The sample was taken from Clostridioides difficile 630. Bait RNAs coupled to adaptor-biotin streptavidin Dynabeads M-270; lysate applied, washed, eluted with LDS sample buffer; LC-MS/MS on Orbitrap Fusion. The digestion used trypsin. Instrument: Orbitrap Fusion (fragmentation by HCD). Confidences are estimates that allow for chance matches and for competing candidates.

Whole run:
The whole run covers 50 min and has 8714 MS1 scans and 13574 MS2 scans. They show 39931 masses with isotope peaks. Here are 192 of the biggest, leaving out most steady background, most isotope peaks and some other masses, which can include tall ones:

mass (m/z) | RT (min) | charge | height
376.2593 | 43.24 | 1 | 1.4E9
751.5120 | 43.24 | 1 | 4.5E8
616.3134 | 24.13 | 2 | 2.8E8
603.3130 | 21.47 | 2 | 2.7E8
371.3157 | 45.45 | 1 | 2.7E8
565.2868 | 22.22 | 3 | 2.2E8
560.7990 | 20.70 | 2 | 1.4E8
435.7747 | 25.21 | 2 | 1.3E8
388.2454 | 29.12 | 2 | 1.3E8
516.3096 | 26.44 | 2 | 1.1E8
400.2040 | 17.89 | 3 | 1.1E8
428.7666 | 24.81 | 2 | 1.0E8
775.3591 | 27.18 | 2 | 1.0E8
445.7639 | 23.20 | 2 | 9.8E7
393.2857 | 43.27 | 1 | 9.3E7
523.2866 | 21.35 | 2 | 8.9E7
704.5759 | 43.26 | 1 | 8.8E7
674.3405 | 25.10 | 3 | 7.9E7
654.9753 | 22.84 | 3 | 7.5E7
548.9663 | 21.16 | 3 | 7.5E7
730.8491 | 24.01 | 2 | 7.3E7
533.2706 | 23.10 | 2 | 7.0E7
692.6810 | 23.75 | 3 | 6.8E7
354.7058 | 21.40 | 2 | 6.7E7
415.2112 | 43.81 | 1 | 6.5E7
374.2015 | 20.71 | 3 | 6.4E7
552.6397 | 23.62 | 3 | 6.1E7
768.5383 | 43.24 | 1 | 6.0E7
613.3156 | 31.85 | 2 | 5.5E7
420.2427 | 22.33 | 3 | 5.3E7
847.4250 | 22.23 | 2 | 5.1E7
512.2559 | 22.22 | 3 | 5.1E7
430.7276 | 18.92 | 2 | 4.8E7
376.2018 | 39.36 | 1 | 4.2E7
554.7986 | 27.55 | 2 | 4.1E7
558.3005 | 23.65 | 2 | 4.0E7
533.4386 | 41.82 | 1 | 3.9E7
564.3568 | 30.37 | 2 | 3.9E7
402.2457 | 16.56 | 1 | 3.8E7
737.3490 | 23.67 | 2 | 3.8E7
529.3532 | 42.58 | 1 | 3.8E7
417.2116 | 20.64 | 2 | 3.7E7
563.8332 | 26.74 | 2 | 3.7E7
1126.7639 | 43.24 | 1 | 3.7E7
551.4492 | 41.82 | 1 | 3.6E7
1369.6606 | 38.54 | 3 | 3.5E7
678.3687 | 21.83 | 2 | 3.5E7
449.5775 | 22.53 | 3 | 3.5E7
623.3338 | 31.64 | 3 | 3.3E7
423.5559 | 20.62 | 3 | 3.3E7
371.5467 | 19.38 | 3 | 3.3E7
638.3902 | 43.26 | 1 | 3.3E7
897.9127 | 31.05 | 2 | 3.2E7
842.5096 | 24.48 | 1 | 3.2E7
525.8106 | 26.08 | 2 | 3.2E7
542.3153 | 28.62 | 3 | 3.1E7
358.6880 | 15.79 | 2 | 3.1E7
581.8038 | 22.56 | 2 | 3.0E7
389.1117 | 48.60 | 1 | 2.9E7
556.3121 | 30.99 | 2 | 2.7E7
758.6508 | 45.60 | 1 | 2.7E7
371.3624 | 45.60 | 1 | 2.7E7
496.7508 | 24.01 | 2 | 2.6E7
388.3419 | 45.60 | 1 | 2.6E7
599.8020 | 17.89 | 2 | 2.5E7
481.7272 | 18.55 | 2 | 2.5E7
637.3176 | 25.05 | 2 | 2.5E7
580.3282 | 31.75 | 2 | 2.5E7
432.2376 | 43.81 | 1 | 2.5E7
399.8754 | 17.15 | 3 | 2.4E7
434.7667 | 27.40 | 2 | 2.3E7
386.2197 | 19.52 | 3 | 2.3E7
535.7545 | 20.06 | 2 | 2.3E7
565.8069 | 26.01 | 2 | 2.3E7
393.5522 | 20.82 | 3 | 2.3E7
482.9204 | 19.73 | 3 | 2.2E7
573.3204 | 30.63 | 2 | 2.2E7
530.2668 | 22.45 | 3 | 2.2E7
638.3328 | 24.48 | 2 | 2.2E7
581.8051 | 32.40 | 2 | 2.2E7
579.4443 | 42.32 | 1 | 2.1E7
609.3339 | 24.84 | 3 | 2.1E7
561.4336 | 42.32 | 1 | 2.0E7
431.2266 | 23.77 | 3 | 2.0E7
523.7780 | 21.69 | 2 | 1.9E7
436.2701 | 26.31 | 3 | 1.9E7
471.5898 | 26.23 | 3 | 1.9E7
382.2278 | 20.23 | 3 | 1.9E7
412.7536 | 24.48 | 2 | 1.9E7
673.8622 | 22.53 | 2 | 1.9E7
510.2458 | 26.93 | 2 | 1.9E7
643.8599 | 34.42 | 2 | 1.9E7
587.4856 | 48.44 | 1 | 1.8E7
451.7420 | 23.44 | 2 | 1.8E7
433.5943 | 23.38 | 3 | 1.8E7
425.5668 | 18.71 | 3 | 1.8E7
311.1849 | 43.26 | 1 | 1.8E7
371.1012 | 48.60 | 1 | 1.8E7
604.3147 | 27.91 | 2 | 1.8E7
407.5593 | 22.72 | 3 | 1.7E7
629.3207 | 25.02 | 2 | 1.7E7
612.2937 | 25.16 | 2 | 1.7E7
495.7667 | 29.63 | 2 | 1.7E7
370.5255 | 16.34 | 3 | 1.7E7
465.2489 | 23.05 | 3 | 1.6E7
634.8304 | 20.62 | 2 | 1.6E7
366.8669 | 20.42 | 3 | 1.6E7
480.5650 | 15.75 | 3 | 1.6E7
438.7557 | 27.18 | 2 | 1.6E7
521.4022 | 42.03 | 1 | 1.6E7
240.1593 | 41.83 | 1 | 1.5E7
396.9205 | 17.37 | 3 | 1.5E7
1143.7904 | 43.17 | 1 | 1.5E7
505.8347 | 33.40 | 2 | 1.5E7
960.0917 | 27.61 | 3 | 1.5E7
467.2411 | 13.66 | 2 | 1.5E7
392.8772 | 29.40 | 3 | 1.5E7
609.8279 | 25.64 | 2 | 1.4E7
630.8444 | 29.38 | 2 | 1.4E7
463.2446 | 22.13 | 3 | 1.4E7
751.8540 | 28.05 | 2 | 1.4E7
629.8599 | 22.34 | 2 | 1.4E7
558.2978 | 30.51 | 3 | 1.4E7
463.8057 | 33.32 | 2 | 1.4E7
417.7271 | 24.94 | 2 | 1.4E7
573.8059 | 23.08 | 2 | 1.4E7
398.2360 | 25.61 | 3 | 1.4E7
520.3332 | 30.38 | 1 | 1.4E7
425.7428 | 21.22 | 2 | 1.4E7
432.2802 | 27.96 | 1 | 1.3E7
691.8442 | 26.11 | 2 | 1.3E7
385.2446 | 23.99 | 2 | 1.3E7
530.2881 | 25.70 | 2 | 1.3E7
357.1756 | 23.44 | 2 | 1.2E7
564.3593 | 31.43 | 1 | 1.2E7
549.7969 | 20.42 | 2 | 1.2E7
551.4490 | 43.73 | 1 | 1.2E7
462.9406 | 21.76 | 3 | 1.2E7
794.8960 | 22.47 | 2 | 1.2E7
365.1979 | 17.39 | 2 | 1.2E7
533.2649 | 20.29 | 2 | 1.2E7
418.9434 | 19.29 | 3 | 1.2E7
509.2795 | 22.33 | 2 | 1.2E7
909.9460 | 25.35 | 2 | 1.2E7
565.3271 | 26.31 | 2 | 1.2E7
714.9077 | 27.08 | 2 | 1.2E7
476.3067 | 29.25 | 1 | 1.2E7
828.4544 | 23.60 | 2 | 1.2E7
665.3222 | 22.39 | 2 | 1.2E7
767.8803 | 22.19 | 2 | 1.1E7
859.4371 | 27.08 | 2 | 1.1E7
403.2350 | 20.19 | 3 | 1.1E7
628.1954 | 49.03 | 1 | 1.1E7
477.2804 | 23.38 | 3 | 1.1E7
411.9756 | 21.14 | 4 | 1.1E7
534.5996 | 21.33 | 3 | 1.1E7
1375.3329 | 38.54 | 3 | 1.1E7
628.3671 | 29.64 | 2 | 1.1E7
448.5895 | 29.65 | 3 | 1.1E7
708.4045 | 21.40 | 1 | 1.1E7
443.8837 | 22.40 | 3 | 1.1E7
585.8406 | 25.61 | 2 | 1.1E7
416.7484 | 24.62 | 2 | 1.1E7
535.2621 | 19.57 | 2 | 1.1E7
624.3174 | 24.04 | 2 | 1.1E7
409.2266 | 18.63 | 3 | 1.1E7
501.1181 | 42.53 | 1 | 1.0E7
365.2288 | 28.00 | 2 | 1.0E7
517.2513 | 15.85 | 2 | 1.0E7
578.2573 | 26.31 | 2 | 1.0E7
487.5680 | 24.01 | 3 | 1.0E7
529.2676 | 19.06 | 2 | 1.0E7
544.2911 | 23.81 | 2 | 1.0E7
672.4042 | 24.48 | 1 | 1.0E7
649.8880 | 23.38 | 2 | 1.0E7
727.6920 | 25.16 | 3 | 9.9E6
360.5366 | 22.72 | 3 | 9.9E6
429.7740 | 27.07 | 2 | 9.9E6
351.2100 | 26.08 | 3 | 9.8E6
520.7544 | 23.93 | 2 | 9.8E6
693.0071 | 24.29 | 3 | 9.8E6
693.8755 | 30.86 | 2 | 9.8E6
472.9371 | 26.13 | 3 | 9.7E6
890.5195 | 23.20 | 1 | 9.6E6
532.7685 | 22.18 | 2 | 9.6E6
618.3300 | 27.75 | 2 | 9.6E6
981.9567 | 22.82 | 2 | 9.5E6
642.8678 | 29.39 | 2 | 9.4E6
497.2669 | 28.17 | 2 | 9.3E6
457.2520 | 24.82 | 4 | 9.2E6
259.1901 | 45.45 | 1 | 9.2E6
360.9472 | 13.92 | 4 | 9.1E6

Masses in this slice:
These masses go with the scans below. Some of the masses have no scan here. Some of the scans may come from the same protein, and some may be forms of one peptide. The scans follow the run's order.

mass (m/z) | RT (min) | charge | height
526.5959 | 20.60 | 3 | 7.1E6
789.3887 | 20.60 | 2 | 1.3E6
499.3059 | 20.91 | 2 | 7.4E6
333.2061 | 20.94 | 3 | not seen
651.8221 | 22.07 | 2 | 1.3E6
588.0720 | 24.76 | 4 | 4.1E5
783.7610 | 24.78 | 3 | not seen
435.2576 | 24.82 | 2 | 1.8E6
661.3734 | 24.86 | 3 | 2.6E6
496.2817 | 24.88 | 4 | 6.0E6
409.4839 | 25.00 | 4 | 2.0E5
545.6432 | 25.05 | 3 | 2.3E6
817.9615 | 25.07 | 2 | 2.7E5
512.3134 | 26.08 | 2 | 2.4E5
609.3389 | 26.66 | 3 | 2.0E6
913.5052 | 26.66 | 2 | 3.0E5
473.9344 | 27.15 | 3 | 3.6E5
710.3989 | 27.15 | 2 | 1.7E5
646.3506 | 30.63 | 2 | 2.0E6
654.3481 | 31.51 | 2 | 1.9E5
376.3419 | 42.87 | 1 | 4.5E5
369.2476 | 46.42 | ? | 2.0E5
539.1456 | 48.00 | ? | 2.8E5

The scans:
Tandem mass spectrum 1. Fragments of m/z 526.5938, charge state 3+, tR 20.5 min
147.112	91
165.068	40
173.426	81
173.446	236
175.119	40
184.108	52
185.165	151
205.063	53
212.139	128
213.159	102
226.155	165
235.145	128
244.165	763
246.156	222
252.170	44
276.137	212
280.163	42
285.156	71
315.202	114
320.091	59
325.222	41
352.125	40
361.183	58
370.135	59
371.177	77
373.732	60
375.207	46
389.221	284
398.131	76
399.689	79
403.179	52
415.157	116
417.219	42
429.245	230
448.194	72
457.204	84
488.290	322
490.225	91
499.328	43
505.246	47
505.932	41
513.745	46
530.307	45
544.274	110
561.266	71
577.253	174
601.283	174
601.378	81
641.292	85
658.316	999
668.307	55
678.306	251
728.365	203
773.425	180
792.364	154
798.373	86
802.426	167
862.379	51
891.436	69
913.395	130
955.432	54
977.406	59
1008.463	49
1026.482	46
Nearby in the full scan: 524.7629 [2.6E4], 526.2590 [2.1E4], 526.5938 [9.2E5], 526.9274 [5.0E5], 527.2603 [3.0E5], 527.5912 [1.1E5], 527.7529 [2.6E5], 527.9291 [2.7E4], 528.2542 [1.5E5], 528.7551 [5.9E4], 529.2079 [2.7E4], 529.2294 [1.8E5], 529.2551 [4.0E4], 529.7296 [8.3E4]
Peptide matches:
1. M[Oxidation]KIVIDGM[Oxidation]GGDNAPK, probability 0.99
Protein: Phosphate acyltransferase (plsX, Q18B41)
Peak assignments: y1 at 147.112, IV-CO internal at 185.165, GM[Oxidation] internal at 205.063, b2-CH4SO at 212.139, IV internal at 213.159, y2-H2O at 226.155, y2 at 244.165, b2 at 276.137, y3 at 315.202, DGM[Oxidation] internal at 320.091, b3-CH4SO at 325.222, y8-CH4SO++ at 371.177, b3 at 389.221, y8++ at 403.179, y4 at 429.245, b4 at 488.290, y5 at 544.274, y6 at 601.283, b5 at 601.378, y7-NH3 at 641.292, y7 at 658.316, b7 at 773.425, y9-CH4SO at 798.373, y9 at 862.379, y10-CH4SO at 913.395, y10 at 977.406, y11-CH4SO at 1026.482

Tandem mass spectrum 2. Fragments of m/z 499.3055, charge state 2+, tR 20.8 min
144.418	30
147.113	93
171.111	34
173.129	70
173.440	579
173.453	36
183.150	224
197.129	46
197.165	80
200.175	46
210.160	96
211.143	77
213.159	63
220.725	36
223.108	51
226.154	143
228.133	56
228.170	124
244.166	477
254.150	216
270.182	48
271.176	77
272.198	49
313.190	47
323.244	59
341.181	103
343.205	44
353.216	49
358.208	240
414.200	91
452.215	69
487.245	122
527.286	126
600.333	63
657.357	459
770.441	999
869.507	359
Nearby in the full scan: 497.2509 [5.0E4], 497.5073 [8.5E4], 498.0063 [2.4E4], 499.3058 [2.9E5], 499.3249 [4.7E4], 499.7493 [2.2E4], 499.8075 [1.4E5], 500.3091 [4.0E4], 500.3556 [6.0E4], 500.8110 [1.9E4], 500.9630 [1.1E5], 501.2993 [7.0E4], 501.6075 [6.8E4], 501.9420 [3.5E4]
Peptide matches:
1. KVLGLENPK, probability 0.99
Protein: Phosphate acyltransferase (plsX, Q18B41)
Peak assignments: y1 at 147.113, LG internal at 171.111, a2 at 200.175, b2-H2O at 210.160, b2-NH3 at 211.143, VL internal at 213.159, y2-H2O at 226.154, b2 at 228.170, y2 at 244.166, VLG internal at 270.182, b3-H2O at 323.244, y3-NH3 at 341.181, y3 at 358.208, GLEN internal at 414.200, y4 at 487.245, y5 at 600.333, y6 at 657.357, y7 at 770.441, y8 at 869.507

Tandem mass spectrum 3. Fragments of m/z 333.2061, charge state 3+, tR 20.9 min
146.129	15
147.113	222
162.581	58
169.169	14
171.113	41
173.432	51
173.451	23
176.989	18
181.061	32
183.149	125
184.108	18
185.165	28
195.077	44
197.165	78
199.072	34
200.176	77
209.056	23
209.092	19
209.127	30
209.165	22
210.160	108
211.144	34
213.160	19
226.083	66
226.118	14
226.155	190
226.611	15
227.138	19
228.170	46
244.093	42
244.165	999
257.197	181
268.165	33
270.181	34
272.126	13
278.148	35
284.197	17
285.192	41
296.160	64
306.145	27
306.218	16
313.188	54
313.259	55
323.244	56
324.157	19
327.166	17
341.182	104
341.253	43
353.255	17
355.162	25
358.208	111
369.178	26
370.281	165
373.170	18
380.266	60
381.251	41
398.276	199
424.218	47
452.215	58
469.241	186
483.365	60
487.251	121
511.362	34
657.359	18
Same neutral mass as scan 2, at another charge and at about the same time. The peaks in common include that scan's b2, y1, y2, y3, y4 and y6.
Peptide matches:
1. KVLGLENPK, probability 0.99
Protein: Phosphate acyltransferase (plsX, Q18B41)
Peak assignments: y1 at 147.113, LG internal at 171.113, VL-CO internal at 185.165, a2 at 200.176, b2-H2O at 210.160, b2-NH3 at 211.144, VL internal at 213.160, EN-H2O internal at 226.083, y2-H2O at 226.155, y2-NH3 at 227.138, b2 at 228.170, EN internal at 244.093, y2 at 244.165, VLG internal at 270.181, LGL internal at 284.197, a3 at 313.259, b3-H2O at 323.244, y3-NH3 at 341.182, b3 at 341.253, y3 at 358.208, a4 at 370.281, b4-H2O at 380.266, b4-NH3 at 381.251, b4 at 398.276, y4-H2O at 469.241, a5 at 483.365, y4 at 487.251, b5 at 511.362, y6 at 657.359

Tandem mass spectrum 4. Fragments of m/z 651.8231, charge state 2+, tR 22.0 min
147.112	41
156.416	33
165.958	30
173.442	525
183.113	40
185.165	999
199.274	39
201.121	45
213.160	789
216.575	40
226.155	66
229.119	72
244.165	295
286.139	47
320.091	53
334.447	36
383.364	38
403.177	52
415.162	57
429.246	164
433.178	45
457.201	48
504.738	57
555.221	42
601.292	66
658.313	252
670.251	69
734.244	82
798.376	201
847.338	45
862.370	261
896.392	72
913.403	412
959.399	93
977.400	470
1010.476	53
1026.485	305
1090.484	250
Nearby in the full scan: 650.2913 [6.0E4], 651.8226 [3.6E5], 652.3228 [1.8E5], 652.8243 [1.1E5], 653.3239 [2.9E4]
Compared with scan 1, the neutral mass is about 275.13 Da lighter. The peaks in common include scan 1's y1, y2, y4, y6, y7, y8++, y9 and y10. Shifted by that mass: that scan's b4 to 213.160 (b2 here).
Peptide matches:
1. IVIDGM[Oxidation]GGDNAPK, probability 0.99
Protein: Phosphate acyltransferase (plsX, Q18B41)
Peak assignments: y1 at 147.112, a2 at 185.165, ID-CO internal at 201.121, b2 at 213.160, y2-H2O at 226.155, ID internal at 229.119, y2 at 244.165, IDG internal at 286.139, DGM[Oxidation] internal at 320.091, y8++ at 403.177, y4 at 429.246, y6 at 601.292, y7 at 658.313, y9-CH4SO at 798.376, y9 at 862.370, y10-CH4SO at 913.403, y10-H2O at 959.399, y10 at 977.400, y11-CH4SO at 1026.485, y11 at 1090.484

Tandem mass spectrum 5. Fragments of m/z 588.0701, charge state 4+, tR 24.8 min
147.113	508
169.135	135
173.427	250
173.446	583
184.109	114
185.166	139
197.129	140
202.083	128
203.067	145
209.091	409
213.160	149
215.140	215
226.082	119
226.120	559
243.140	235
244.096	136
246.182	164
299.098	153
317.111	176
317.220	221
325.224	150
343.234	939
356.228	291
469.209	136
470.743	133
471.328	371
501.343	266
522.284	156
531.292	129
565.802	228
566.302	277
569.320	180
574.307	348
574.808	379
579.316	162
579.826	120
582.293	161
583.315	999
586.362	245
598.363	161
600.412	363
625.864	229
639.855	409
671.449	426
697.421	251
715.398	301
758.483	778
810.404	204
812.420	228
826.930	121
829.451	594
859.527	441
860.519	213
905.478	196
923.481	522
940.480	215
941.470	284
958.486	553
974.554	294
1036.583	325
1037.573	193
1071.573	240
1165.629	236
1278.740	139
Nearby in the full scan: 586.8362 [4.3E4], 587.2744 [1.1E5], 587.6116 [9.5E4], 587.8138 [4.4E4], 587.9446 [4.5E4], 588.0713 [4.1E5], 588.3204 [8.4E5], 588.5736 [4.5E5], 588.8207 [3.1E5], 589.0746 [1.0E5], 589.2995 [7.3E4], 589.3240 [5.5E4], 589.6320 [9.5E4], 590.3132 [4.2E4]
Peptide matches:
1. NKLEIVHTTEIIENEDKPVK, probability 0.99
Protein: Phosphate acyltransferase (plsX, Q18B41)
Peak assignments: y1 at 147.113, PV-CO internal at 169.135, IV-CO internal at 185.166, PV internal at 197.129, IV internal at 213.160, b2-NH3 at 226.120, b2 at 243.140, y2 at 246.182, y3-H2O at 325.224, y3 at 343.234, b3 at 356.228, y8-H2O++ at 470.743, y4 at 471.328, y5-NH3 at 569.320, b10-H2O++ at 574.307, b10-NH3++ at 574.808, b10++ at 583.315, y5 at 586.362, b5 at 598.363, b11++ at 639.855, b6 at 697.421, y6 at 715.398, y7-NH3 at 812.420, y14++ at 826.930, y7 at 829.451, y8-H2O at 940.480, y8-NH3 at 941.470, y8 at 958.486, b9 at 1036.583, y9 at 1071.573, b10 at 1165.629

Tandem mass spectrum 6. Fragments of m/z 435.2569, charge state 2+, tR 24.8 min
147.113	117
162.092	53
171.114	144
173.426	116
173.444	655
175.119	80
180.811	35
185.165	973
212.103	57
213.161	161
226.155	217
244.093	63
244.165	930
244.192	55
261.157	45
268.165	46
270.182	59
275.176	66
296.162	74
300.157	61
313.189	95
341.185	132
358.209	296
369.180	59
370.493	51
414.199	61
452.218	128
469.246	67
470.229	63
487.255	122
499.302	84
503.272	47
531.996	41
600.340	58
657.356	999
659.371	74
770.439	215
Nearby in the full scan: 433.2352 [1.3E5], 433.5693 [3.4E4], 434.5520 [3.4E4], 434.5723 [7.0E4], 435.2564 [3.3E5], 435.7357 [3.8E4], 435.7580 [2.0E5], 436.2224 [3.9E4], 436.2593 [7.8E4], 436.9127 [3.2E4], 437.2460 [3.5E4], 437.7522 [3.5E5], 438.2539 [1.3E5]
Compared with scan 2, this peptide measures about 128.10 Da lighter. Recurring here: scan 2's y1, y2, y3, y4, y5, y6 and y7.
Peptide matches:
1. VLGLENPK, probability 0.99
Protein: Phosphate acyltransferase (plsX, Q18B41)
Peak assignments: y1 at 147.113, LG internal at 171.114, a2 at 185.165, NP internal at 212.103, b2 at 213.161, y2-H2O at 226.155, EN internal at 244.093, y2 at 244.165, b3 at 270.182, GLE internal at 300.157, y3-NH3 at 341.185, y3 at 358.209, GLEN internal at 414.199, y4-H2O at 469.246, y4-NH3 at 470.229, y4 at 487.255, y5 at 600.340, y6 at 657.356, y7 at 770.439

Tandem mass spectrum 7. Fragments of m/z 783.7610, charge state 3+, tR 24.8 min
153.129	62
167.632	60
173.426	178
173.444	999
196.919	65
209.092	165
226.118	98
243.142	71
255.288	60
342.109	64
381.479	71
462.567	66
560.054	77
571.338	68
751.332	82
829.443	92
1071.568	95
Same neutral mass as scan 5, in a different charge state and at about the same time. The peaks in common include that scan's b2, y7 and y9.
Peptide matches:
1. NKLEIVHTTEIIENEDKPVK, probability 0.60
2. other, probability 0.40
Protein: Phosphate acyltransferase (plsX, Q18B41), if the peptide is right
Peak assignments: b2-NH3 at 226.118, b2 at 243.142, y7 at 829.443, y9 at 1071.568

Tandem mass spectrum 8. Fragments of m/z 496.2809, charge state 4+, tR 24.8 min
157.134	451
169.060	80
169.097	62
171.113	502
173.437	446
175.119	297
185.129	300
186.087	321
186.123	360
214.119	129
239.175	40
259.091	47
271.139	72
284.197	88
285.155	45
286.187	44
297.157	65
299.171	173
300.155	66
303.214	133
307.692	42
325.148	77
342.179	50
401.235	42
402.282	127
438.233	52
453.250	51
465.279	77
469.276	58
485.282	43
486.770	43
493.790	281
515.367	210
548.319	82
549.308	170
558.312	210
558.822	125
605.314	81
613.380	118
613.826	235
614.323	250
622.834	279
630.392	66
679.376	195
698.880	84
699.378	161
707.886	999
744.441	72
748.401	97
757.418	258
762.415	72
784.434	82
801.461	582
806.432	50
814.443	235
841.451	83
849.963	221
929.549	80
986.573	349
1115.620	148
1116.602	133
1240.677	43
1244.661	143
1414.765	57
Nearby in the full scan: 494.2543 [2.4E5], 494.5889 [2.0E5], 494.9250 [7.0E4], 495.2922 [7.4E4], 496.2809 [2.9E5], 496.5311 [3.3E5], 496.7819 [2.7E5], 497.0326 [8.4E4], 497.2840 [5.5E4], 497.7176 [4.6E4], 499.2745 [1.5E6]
Peptide matches:
1. VALANVGLEEGKGNDLVKR, probability 0.99
Protein: Phosphate acyltransferase (plsX, Q18B41)
Peak assignments: AL-CO internal at 157.134, b2 at 171.113, y1 at 175.119, AL internal at 185.129, AN internal at 186.087, GK internal at 186.123, NV internal at 214.119, EE internal at 259.091, NVG internal at 271.139, b3 at 284.197, ANV internal at 285.155, y2-NH3 at 286.187, LAN internal at 299.171, GLE internal at 300.155, y2 at 303.214, ANVG internal at 342.179, y7++ at 401.235, y3 at 402.282, y12+++ at 453.250, y8++ at 465.279, b5 at 469.276, y9-NH3++ at 485.282, y9++ at 493.790, y4 at 515.367, y10-H2O++ at 549.308, y10++ at 558.312, y11-H2O++ at 613.826, y11-NH3++ at 614.323, y11++ at 622.834, y5 at 630.392, y12++ at 679.376, y13-H2O++ at 698.880, y13-NH3++ at 699.378, y13++ at 707.886, y6 at 744.441, y14++ at 757.418, y7-NH3 at 784.434, y7 at 801.461, y15++ at 814.443, y16-NH3++ at 841.451, y16++ at 849.963, y8 at 929.549, y9 at 986.573, y10 at 1115.620, y11 at 1244.661, y13 at 1414.765

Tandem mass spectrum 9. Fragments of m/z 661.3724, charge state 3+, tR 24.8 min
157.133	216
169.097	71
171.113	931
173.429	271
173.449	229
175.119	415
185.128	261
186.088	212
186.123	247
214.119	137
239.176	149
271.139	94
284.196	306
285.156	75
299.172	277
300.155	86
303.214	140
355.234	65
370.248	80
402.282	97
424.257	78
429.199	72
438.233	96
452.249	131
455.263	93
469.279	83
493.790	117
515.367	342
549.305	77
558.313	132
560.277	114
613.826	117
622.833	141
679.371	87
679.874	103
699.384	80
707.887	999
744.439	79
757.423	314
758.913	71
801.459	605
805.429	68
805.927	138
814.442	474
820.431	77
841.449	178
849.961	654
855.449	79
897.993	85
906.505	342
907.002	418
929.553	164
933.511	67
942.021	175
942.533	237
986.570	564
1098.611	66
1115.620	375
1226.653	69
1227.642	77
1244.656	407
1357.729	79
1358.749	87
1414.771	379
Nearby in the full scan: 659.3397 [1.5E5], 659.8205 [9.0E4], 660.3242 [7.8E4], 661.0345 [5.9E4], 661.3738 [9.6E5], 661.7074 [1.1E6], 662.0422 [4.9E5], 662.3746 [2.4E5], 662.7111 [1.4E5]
The same neutral mass as scan 8, in a different charge state and at about the same time. Recurring here: that scan's y11, y11++, y12++, y13, y13++, y14++, y15++ and y16++.
Peptide matches:
1. VALANVGLEEGKGNDLVKR, probability 0.99
Protein: Phosphate acyltransferase (plsX, Q18B41)
Peak assignments: AL-CO internal at 157.133, b2 at 171.113, y1 at 175.119, AL internal at 185.128, AN internal at 186.088, GK internal at 186.123, NV internal at 214.119, NVG internal at 271.139, b3 at 284.196, ANV internal at 285.156, LAN internal at 299.172, GLE internal at 300.155, y2 at 303.214, b4 at 355.234, y3 at 402.282, GLEE internal at 429.199, b5-NH3 at 452.249, b5 at 469.279, y9++ at 493.790, y4 at 515.367, y10-H2O++ at 549.305, y10++ at 558.313, y11-H2O++ at 613.826, y11++ at 622.833, y12++ at 679.371, y12++ iso1 at 679.874, y13++ at 707.887, y6 at 744.439, y14++ at 757.423, y7 at 801.459, y15-H2O++ at 805.429, y15-NH3++ at 805.927, y15++ at 814.442, y16-NH3++ at 841.449, y16++ at 849.961, y17-NH3++ at 897.993, y17++ at 906.505, y17++ iso1 at 907.002, y8 at 929.553, y18-NH3++ at 933.511, y18++ at 942.021, y9 at 986.570, y10 at 1115.620, y11-H2O at 1226.653, y11-NH3 at 1227.642, y11 at 1244.656, y13 at 1414.771

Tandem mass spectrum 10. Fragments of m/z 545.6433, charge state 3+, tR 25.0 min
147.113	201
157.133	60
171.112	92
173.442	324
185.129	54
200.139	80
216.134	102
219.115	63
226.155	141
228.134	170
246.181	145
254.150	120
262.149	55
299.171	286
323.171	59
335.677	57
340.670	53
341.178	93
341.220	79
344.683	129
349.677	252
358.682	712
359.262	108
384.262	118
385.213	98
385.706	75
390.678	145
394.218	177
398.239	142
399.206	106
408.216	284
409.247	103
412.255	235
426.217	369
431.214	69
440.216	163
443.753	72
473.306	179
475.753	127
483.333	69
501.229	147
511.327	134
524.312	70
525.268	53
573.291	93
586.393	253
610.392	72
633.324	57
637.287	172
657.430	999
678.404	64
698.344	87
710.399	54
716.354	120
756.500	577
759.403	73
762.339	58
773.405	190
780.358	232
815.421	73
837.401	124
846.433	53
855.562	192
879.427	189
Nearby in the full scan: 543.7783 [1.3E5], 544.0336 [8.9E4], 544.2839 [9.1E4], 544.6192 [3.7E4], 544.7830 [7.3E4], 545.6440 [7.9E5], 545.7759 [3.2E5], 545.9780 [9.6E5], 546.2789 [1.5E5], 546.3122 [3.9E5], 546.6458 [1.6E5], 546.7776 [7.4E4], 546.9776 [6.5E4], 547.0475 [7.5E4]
Peptide matches:
1. SKKDSSM[Oxidation]VVALNLVK, probability 0.99
Protein: Phosphate acyltransferase (plsX, Q18B41)
Peak assignments: y1 at 147.113, b2 at 216.134, y2 at 246.181, ALN internal at 299.171, LNL internal at 341.220, y3 at 359.262, b7++ at 390.678, VALN internal at 398.239, ALNL internal at 412.255, b8-H2O++ at 431.214, b8++ at 440.216, y4 at 473.306, prec-CH4SO+++ at 524.312, b10++ at 525.268, b11-NH3++ at 573.291, y5 at 586.393, b6 at 633.324, y6 at 657.430, y13-CH4SO++ at 678.404, y13++ at 710.399, b7-CH4SO at 716.354, y7 at 756.500, b7-H2O at 762.339, b7 at 780.358, b8-CH4SO at 815.421, y8 at 855.562, b8 at 879.427

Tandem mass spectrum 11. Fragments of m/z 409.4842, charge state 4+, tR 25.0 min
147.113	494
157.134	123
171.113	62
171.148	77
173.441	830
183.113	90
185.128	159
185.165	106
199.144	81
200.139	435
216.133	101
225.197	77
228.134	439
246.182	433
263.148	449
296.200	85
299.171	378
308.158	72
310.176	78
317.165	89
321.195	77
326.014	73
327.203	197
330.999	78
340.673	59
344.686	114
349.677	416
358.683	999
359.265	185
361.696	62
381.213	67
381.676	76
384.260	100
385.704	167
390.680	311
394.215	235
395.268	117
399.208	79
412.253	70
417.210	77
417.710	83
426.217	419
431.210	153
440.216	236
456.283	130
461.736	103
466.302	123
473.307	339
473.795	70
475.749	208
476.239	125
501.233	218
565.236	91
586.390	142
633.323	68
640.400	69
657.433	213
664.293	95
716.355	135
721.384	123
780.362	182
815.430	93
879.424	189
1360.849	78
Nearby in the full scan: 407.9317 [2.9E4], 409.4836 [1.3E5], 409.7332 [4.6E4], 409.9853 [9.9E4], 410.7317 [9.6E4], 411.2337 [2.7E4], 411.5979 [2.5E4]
Same neutral mass as scan 10, in a different charge state and at about the same time. Shared peaks include that scan's b8, b8++, y1, y2, y3, y4, y5 and y6.
Peptide matches:
1. SKKDSSM[Oxidation]VVALNLVK, probability 0.99
Protein: Phosphate acyltransferase (plsX, Q18B41)
Peak assignments: y1 at 147.113, b2 at 216.133, y2 at 246.182, ALN internal at 299.171, b6-H2O++ at 308.158, b6++ at 317.165, b3-NH3 at 327.203, y3 at 359.265, b7-H2O++ at 381.676, b7++ at 390.680, ALNL internal at 412.253, b12+++ at 426.217, b8-H2O++ at 431.210, b8++ at 440.216, y4-NH3 at 456.283, y4 at 473.307, y5 at 586.390, b6 at 633.323, y6-NH3 at 640.400, y6 at 657.433, b7-CH4SO at 716.355, b7 at 780.362, b8-CH4SO at 815.430, b8 at 879.424

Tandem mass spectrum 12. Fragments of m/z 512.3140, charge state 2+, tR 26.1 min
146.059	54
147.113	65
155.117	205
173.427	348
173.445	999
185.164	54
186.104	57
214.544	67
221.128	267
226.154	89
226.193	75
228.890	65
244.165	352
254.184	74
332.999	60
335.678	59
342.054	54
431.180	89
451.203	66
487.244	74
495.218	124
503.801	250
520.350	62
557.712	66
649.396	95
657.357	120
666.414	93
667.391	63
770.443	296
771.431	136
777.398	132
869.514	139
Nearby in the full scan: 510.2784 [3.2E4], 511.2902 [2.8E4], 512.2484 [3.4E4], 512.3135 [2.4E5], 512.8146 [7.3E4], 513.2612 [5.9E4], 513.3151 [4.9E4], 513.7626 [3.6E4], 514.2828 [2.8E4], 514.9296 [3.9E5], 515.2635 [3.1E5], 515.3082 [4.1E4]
Relative to scan 3, this peptide measures about 26.02 Da heavier. Recurring here: scan 3's y1, y2, y4 and y6. Moved by the same mass: that scan's b2 to 254.184.
Peptide matches:
1. [Delta:H(2)C(2)]-KVLGLENPK, probability 0.90
Protein: Phosphate acyltransferase (plsX, Q18B41)
Peak assignments: y1 at 147.113, b1 at 155.117, y2-H2O at 226.154, a2 at 226.193, y2 at 244.165, b2 at 254.184, y4 at 487.244, prec-NH3++ at 503.801, b5-NH3 at 520.350, b6-NH3 at 649.396, y6 at 657.357, b6 at 666.414, y7 at 770.443, y8 at 869.514

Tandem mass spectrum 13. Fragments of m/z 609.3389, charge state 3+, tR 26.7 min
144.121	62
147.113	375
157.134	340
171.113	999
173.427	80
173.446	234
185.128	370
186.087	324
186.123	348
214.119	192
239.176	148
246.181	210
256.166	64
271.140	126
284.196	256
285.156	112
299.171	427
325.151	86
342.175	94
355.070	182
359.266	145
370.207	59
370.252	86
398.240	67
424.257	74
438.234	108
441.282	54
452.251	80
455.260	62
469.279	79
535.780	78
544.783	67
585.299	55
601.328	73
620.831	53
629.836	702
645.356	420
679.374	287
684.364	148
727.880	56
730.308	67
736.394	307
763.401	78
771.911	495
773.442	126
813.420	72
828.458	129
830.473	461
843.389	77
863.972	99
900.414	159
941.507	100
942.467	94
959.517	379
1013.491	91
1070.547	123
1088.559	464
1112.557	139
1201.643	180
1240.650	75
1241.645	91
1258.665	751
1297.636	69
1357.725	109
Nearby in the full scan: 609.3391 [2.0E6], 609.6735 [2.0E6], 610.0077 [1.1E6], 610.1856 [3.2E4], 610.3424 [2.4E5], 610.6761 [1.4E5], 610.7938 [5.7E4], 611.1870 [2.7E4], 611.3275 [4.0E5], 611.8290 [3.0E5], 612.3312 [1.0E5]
Compared with scan 8, this peptide measures about 156.10 Da lighter. Shared peaks include scan 8's b2, b3 and b5. Shifted by that mass: scan 8's y2 to 147.113 (y1 here), y3 to 246.181 (y2 here), y4 to 359.266 (y3 here), y7 to 645.356 (y6 here), y9 to 830.473 (y8 here).
Peptide matches:
1. VALANVGLEEGKGNDLVK, probability 0.99
Protein: Phosphate acyltransferase (plsX, Q18B41)
Peak assignments: y1 at 147.113, AL-CO internal at 157.134, b2 at 171.113, AL internal at 185.128, AN internal at 186.087, GK internal at 186.123, NV internal at 214.119, y2 at 246.181, ALA internal at 256.166, NVG internal at 271.140, b3 at 284.196, ANV internal at 285.156, LAN internal at 299.171, ANVG internal at 342.175, y3 at 359.266, ALAN internal at 370.207, LANV internal at 398.240, a5 at 441.282, b5-NH3 at 452.251, b5 at 469.279, y10-H2O++ at 535.780, y10++ at 544.783, y11++ at 601.328, y12-H2O++ at 620.831, y12++ at 629.836, y6 at 645.356, y13++ at 679.374, y14-NH3++ at 727.880, y14++ at 736.394, y15-NH3++ at 763.401, y15++ at 771.911, y16++ at 828.458, y8 at 830.473, y17++ at 863.972, y9-H2O at 941.507, y9 at 959.517, y10-H2O at 1070.547, y10 at 1088.559, y11 at 1201.643, y12-H2O at 1240.650, y12-NH3 at 1241.645, y12 at 1258.665, y13 at 1357.725

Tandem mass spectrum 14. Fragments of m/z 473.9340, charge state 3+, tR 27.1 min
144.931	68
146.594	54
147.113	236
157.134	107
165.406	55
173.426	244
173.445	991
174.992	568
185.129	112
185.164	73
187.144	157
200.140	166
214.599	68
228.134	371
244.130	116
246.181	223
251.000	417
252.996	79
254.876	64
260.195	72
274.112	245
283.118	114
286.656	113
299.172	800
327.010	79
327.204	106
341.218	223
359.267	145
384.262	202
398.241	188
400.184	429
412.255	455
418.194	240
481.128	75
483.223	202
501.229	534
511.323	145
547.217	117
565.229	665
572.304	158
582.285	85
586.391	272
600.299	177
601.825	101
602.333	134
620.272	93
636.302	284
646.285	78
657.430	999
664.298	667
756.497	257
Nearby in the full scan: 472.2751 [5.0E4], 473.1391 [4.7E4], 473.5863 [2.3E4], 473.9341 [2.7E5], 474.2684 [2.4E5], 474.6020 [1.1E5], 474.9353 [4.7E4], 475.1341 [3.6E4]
Against scan 11, this peptide measures about 215.13 Da lighter. The peaks in common include scan 11's y1, y2, y3, y5 and y6. Shifted by that mass, divided by the ion's charge: scan 11's b6 to 418.194 (b4 here), b7 to 565.229 (b5 here), b7++ to 283.118 (b5++ here), b8 to 664.298 (b6 here).
Peptide matches:
1. KDSSM[Oxidation]VVALNLVK, probability 0.99
Protein: Phosphate acyltransferase (plsX, Q18B41)
Peak assignments: y1 at 147.113, b2 at 244.130, y2 at 246.181, b5-H2O++ at 274.112, b5++ at 283.118, ALN internal at 299.172, NLV internal at 327.204, LNL internal at 341.218, y3 at 359.267, VALN internal at 398.241, b4-H2O at 400.184, ALNL internal at 412.255, b4 at 418.194, b5-CH4SO at 501.229, b5-H2O at 547.217, b5 at 565.229, y5 at 586.391, b6-CH4SO at 600.299, a6 at 636.302, b6-H2O at 646.285, y6 at 657.430, b6 at 664.298, y7 at 756.497

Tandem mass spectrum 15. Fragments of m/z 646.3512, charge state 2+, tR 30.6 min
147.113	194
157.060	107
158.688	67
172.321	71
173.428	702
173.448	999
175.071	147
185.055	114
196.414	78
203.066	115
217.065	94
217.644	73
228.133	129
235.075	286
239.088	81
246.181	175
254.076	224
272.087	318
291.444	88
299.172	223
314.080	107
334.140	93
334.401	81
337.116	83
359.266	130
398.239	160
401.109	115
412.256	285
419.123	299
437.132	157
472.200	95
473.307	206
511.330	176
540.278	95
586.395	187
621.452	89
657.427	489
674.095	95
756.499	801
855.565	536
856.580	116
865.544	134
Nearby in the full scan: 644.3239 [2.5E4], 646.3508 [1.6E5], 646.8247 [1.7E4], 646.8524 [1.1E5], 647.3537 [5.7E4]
Against scan 14, this peptide measures about 128.09 Da lighter. Shared peaks include scan 14's y1, y2, y3, y5, y6 and y7. Shifted by that mass: that scan's b5 to 437.132 (b4 here).
Peptide matches:
1. DSSM[Oxidation]VVALNLVK, probability 0.99
Protein: Phosphate acyltransferase (plsX, Q18B41)
Peak assignments: y1 at 147.113, a2 at 175.071, b2-H2O at 185.055, b2 at 203.066, SM[Oxidation]-H2O internal at 217.065, LN internal at 228.133, SM[Oxidation] internal at 235.075, y2 at 246.181, b3-H2O at 272.087, ALN internal at 299.172, SM[Oxidation]V internal at 334.140, y3 at 359.266, VALN internal at 398.239, ALNL internal at 412.256, b4-H2O at 419.123, b4 at 437.132, b5-CH4SO at 472.200, y4 at 473.307, y5 at 586.395, y6 at 657.427, y7 at 756.499, y8 at 855.565

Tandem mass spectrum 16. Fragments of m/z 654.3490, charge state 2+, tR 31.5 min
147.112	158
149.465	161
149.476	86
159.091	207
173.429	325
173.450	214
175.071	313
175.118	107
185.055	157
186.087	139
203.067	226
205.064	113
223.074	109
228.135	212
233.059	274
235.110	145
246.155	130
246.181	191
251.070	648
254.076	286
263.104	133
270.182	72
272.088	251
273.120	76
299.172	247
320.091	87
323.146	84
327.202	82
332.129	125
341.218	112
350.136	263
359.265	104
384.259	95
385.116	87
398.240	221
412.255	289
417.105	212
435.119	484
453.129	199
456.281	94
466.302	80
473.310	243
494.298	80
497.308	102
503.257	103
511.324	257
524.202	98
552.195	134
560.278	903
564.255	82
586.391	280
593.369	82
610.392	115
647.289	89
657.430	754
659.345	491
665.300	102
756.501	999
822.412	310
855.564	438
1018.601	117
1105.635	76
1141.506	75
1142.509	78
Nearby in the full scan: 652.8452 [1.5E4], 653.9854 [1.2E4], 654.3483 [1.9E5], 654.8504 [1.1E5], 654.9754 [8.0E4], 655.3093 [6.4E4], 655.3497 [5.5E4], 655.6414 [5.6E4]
Peptide matches:
1. DSSM[Oxidation]VVSLNLVK, probability 0.95
Protein: a variant or close relative of Phosphate acyltransferase (plsX, Q18B41)
Peak assignments: y1 at 147.112, a2 at 175.071, b2-H2O at 185.055, b2 at 203.067, y2 at 246.181, b3-H2O at 272.088, y3 at 359.265, y4-NH3 at 456.281, y4 at 473.310, y5 at 586.391, y9 at 1018.601, y10 at 1105.635

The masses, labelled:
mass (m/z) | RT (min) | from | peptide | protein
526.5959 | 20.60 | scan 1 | M[Oxidation]KIVIDGM[Oxidation]GGDNAPK | plsX
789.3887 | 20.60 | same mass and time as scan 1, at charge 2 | M[Oxidation]KIVIDGM[Oxidation]GGDNAPK | plsX
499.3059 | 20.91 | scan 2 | KVLGLENPK | plsX
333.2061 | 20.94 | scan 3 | KVLGLENPK | plsX
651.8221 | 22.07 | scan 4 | IVIDGM[Oxidation]GGDNAPK | plsX
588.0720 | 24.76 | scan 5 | NKLEIVHTTEIIENEDKPVK | plsX
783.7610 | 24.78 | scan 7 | NKLEIVHTTEIIENEDKPVK (uncertain) | plsX, if the peptide is right
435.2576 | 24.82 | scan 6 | VLGLENPK | plsX
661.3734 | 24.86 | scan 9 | VALANVGLEEGKGNDLVKR | plsX
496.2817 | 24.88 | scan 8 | VALANVGLEEGKGNDLVKR | plsX
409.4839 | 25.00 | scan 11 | SKKDSSM[Oxidation]VVALNLVK | plsX
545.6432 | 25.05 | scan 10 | SKKDSSM[Oxidation]VVALNLVK | plsX
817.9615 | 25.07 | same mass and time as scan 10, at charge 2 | SKKDSSM[Oxidation]VVALNLVK | plsX
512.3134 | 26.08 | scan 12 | [Delta:H(2)C(2)]-KVLGLENPK | plsX
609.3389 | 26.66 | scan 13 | VALANVGLEEGKGNDLVK | plsX
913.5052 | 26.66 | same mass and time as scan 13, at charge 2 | VALANVGLEEGKGNDLVK | plsX
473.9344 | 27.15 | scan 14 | KDSSM[Oxidation]VVALNLVK | plsX
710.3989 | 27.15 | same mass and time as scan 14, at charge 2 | KDSSM[Oxidation]VVALNLVK | plsX
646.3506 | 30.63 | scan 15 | DSSM[Oxidation]VVALNLVK | plsX
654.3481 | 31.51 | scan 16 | DSSM[Oxidation]VVSLNLVK | a variant or close relative of plsX
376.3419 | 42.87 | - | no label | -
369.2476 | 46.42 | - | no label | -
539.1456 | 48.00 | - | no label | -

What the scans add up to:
- Scans 1, 2, 3, 4, 5, 6, 8, 9, 10, 11, 12, 13, 14, 15 and 16: 11 peptides of Phosphate acyltransferase (plsX, Q18B41) or of its close relatives. Scan 7 may belong here too.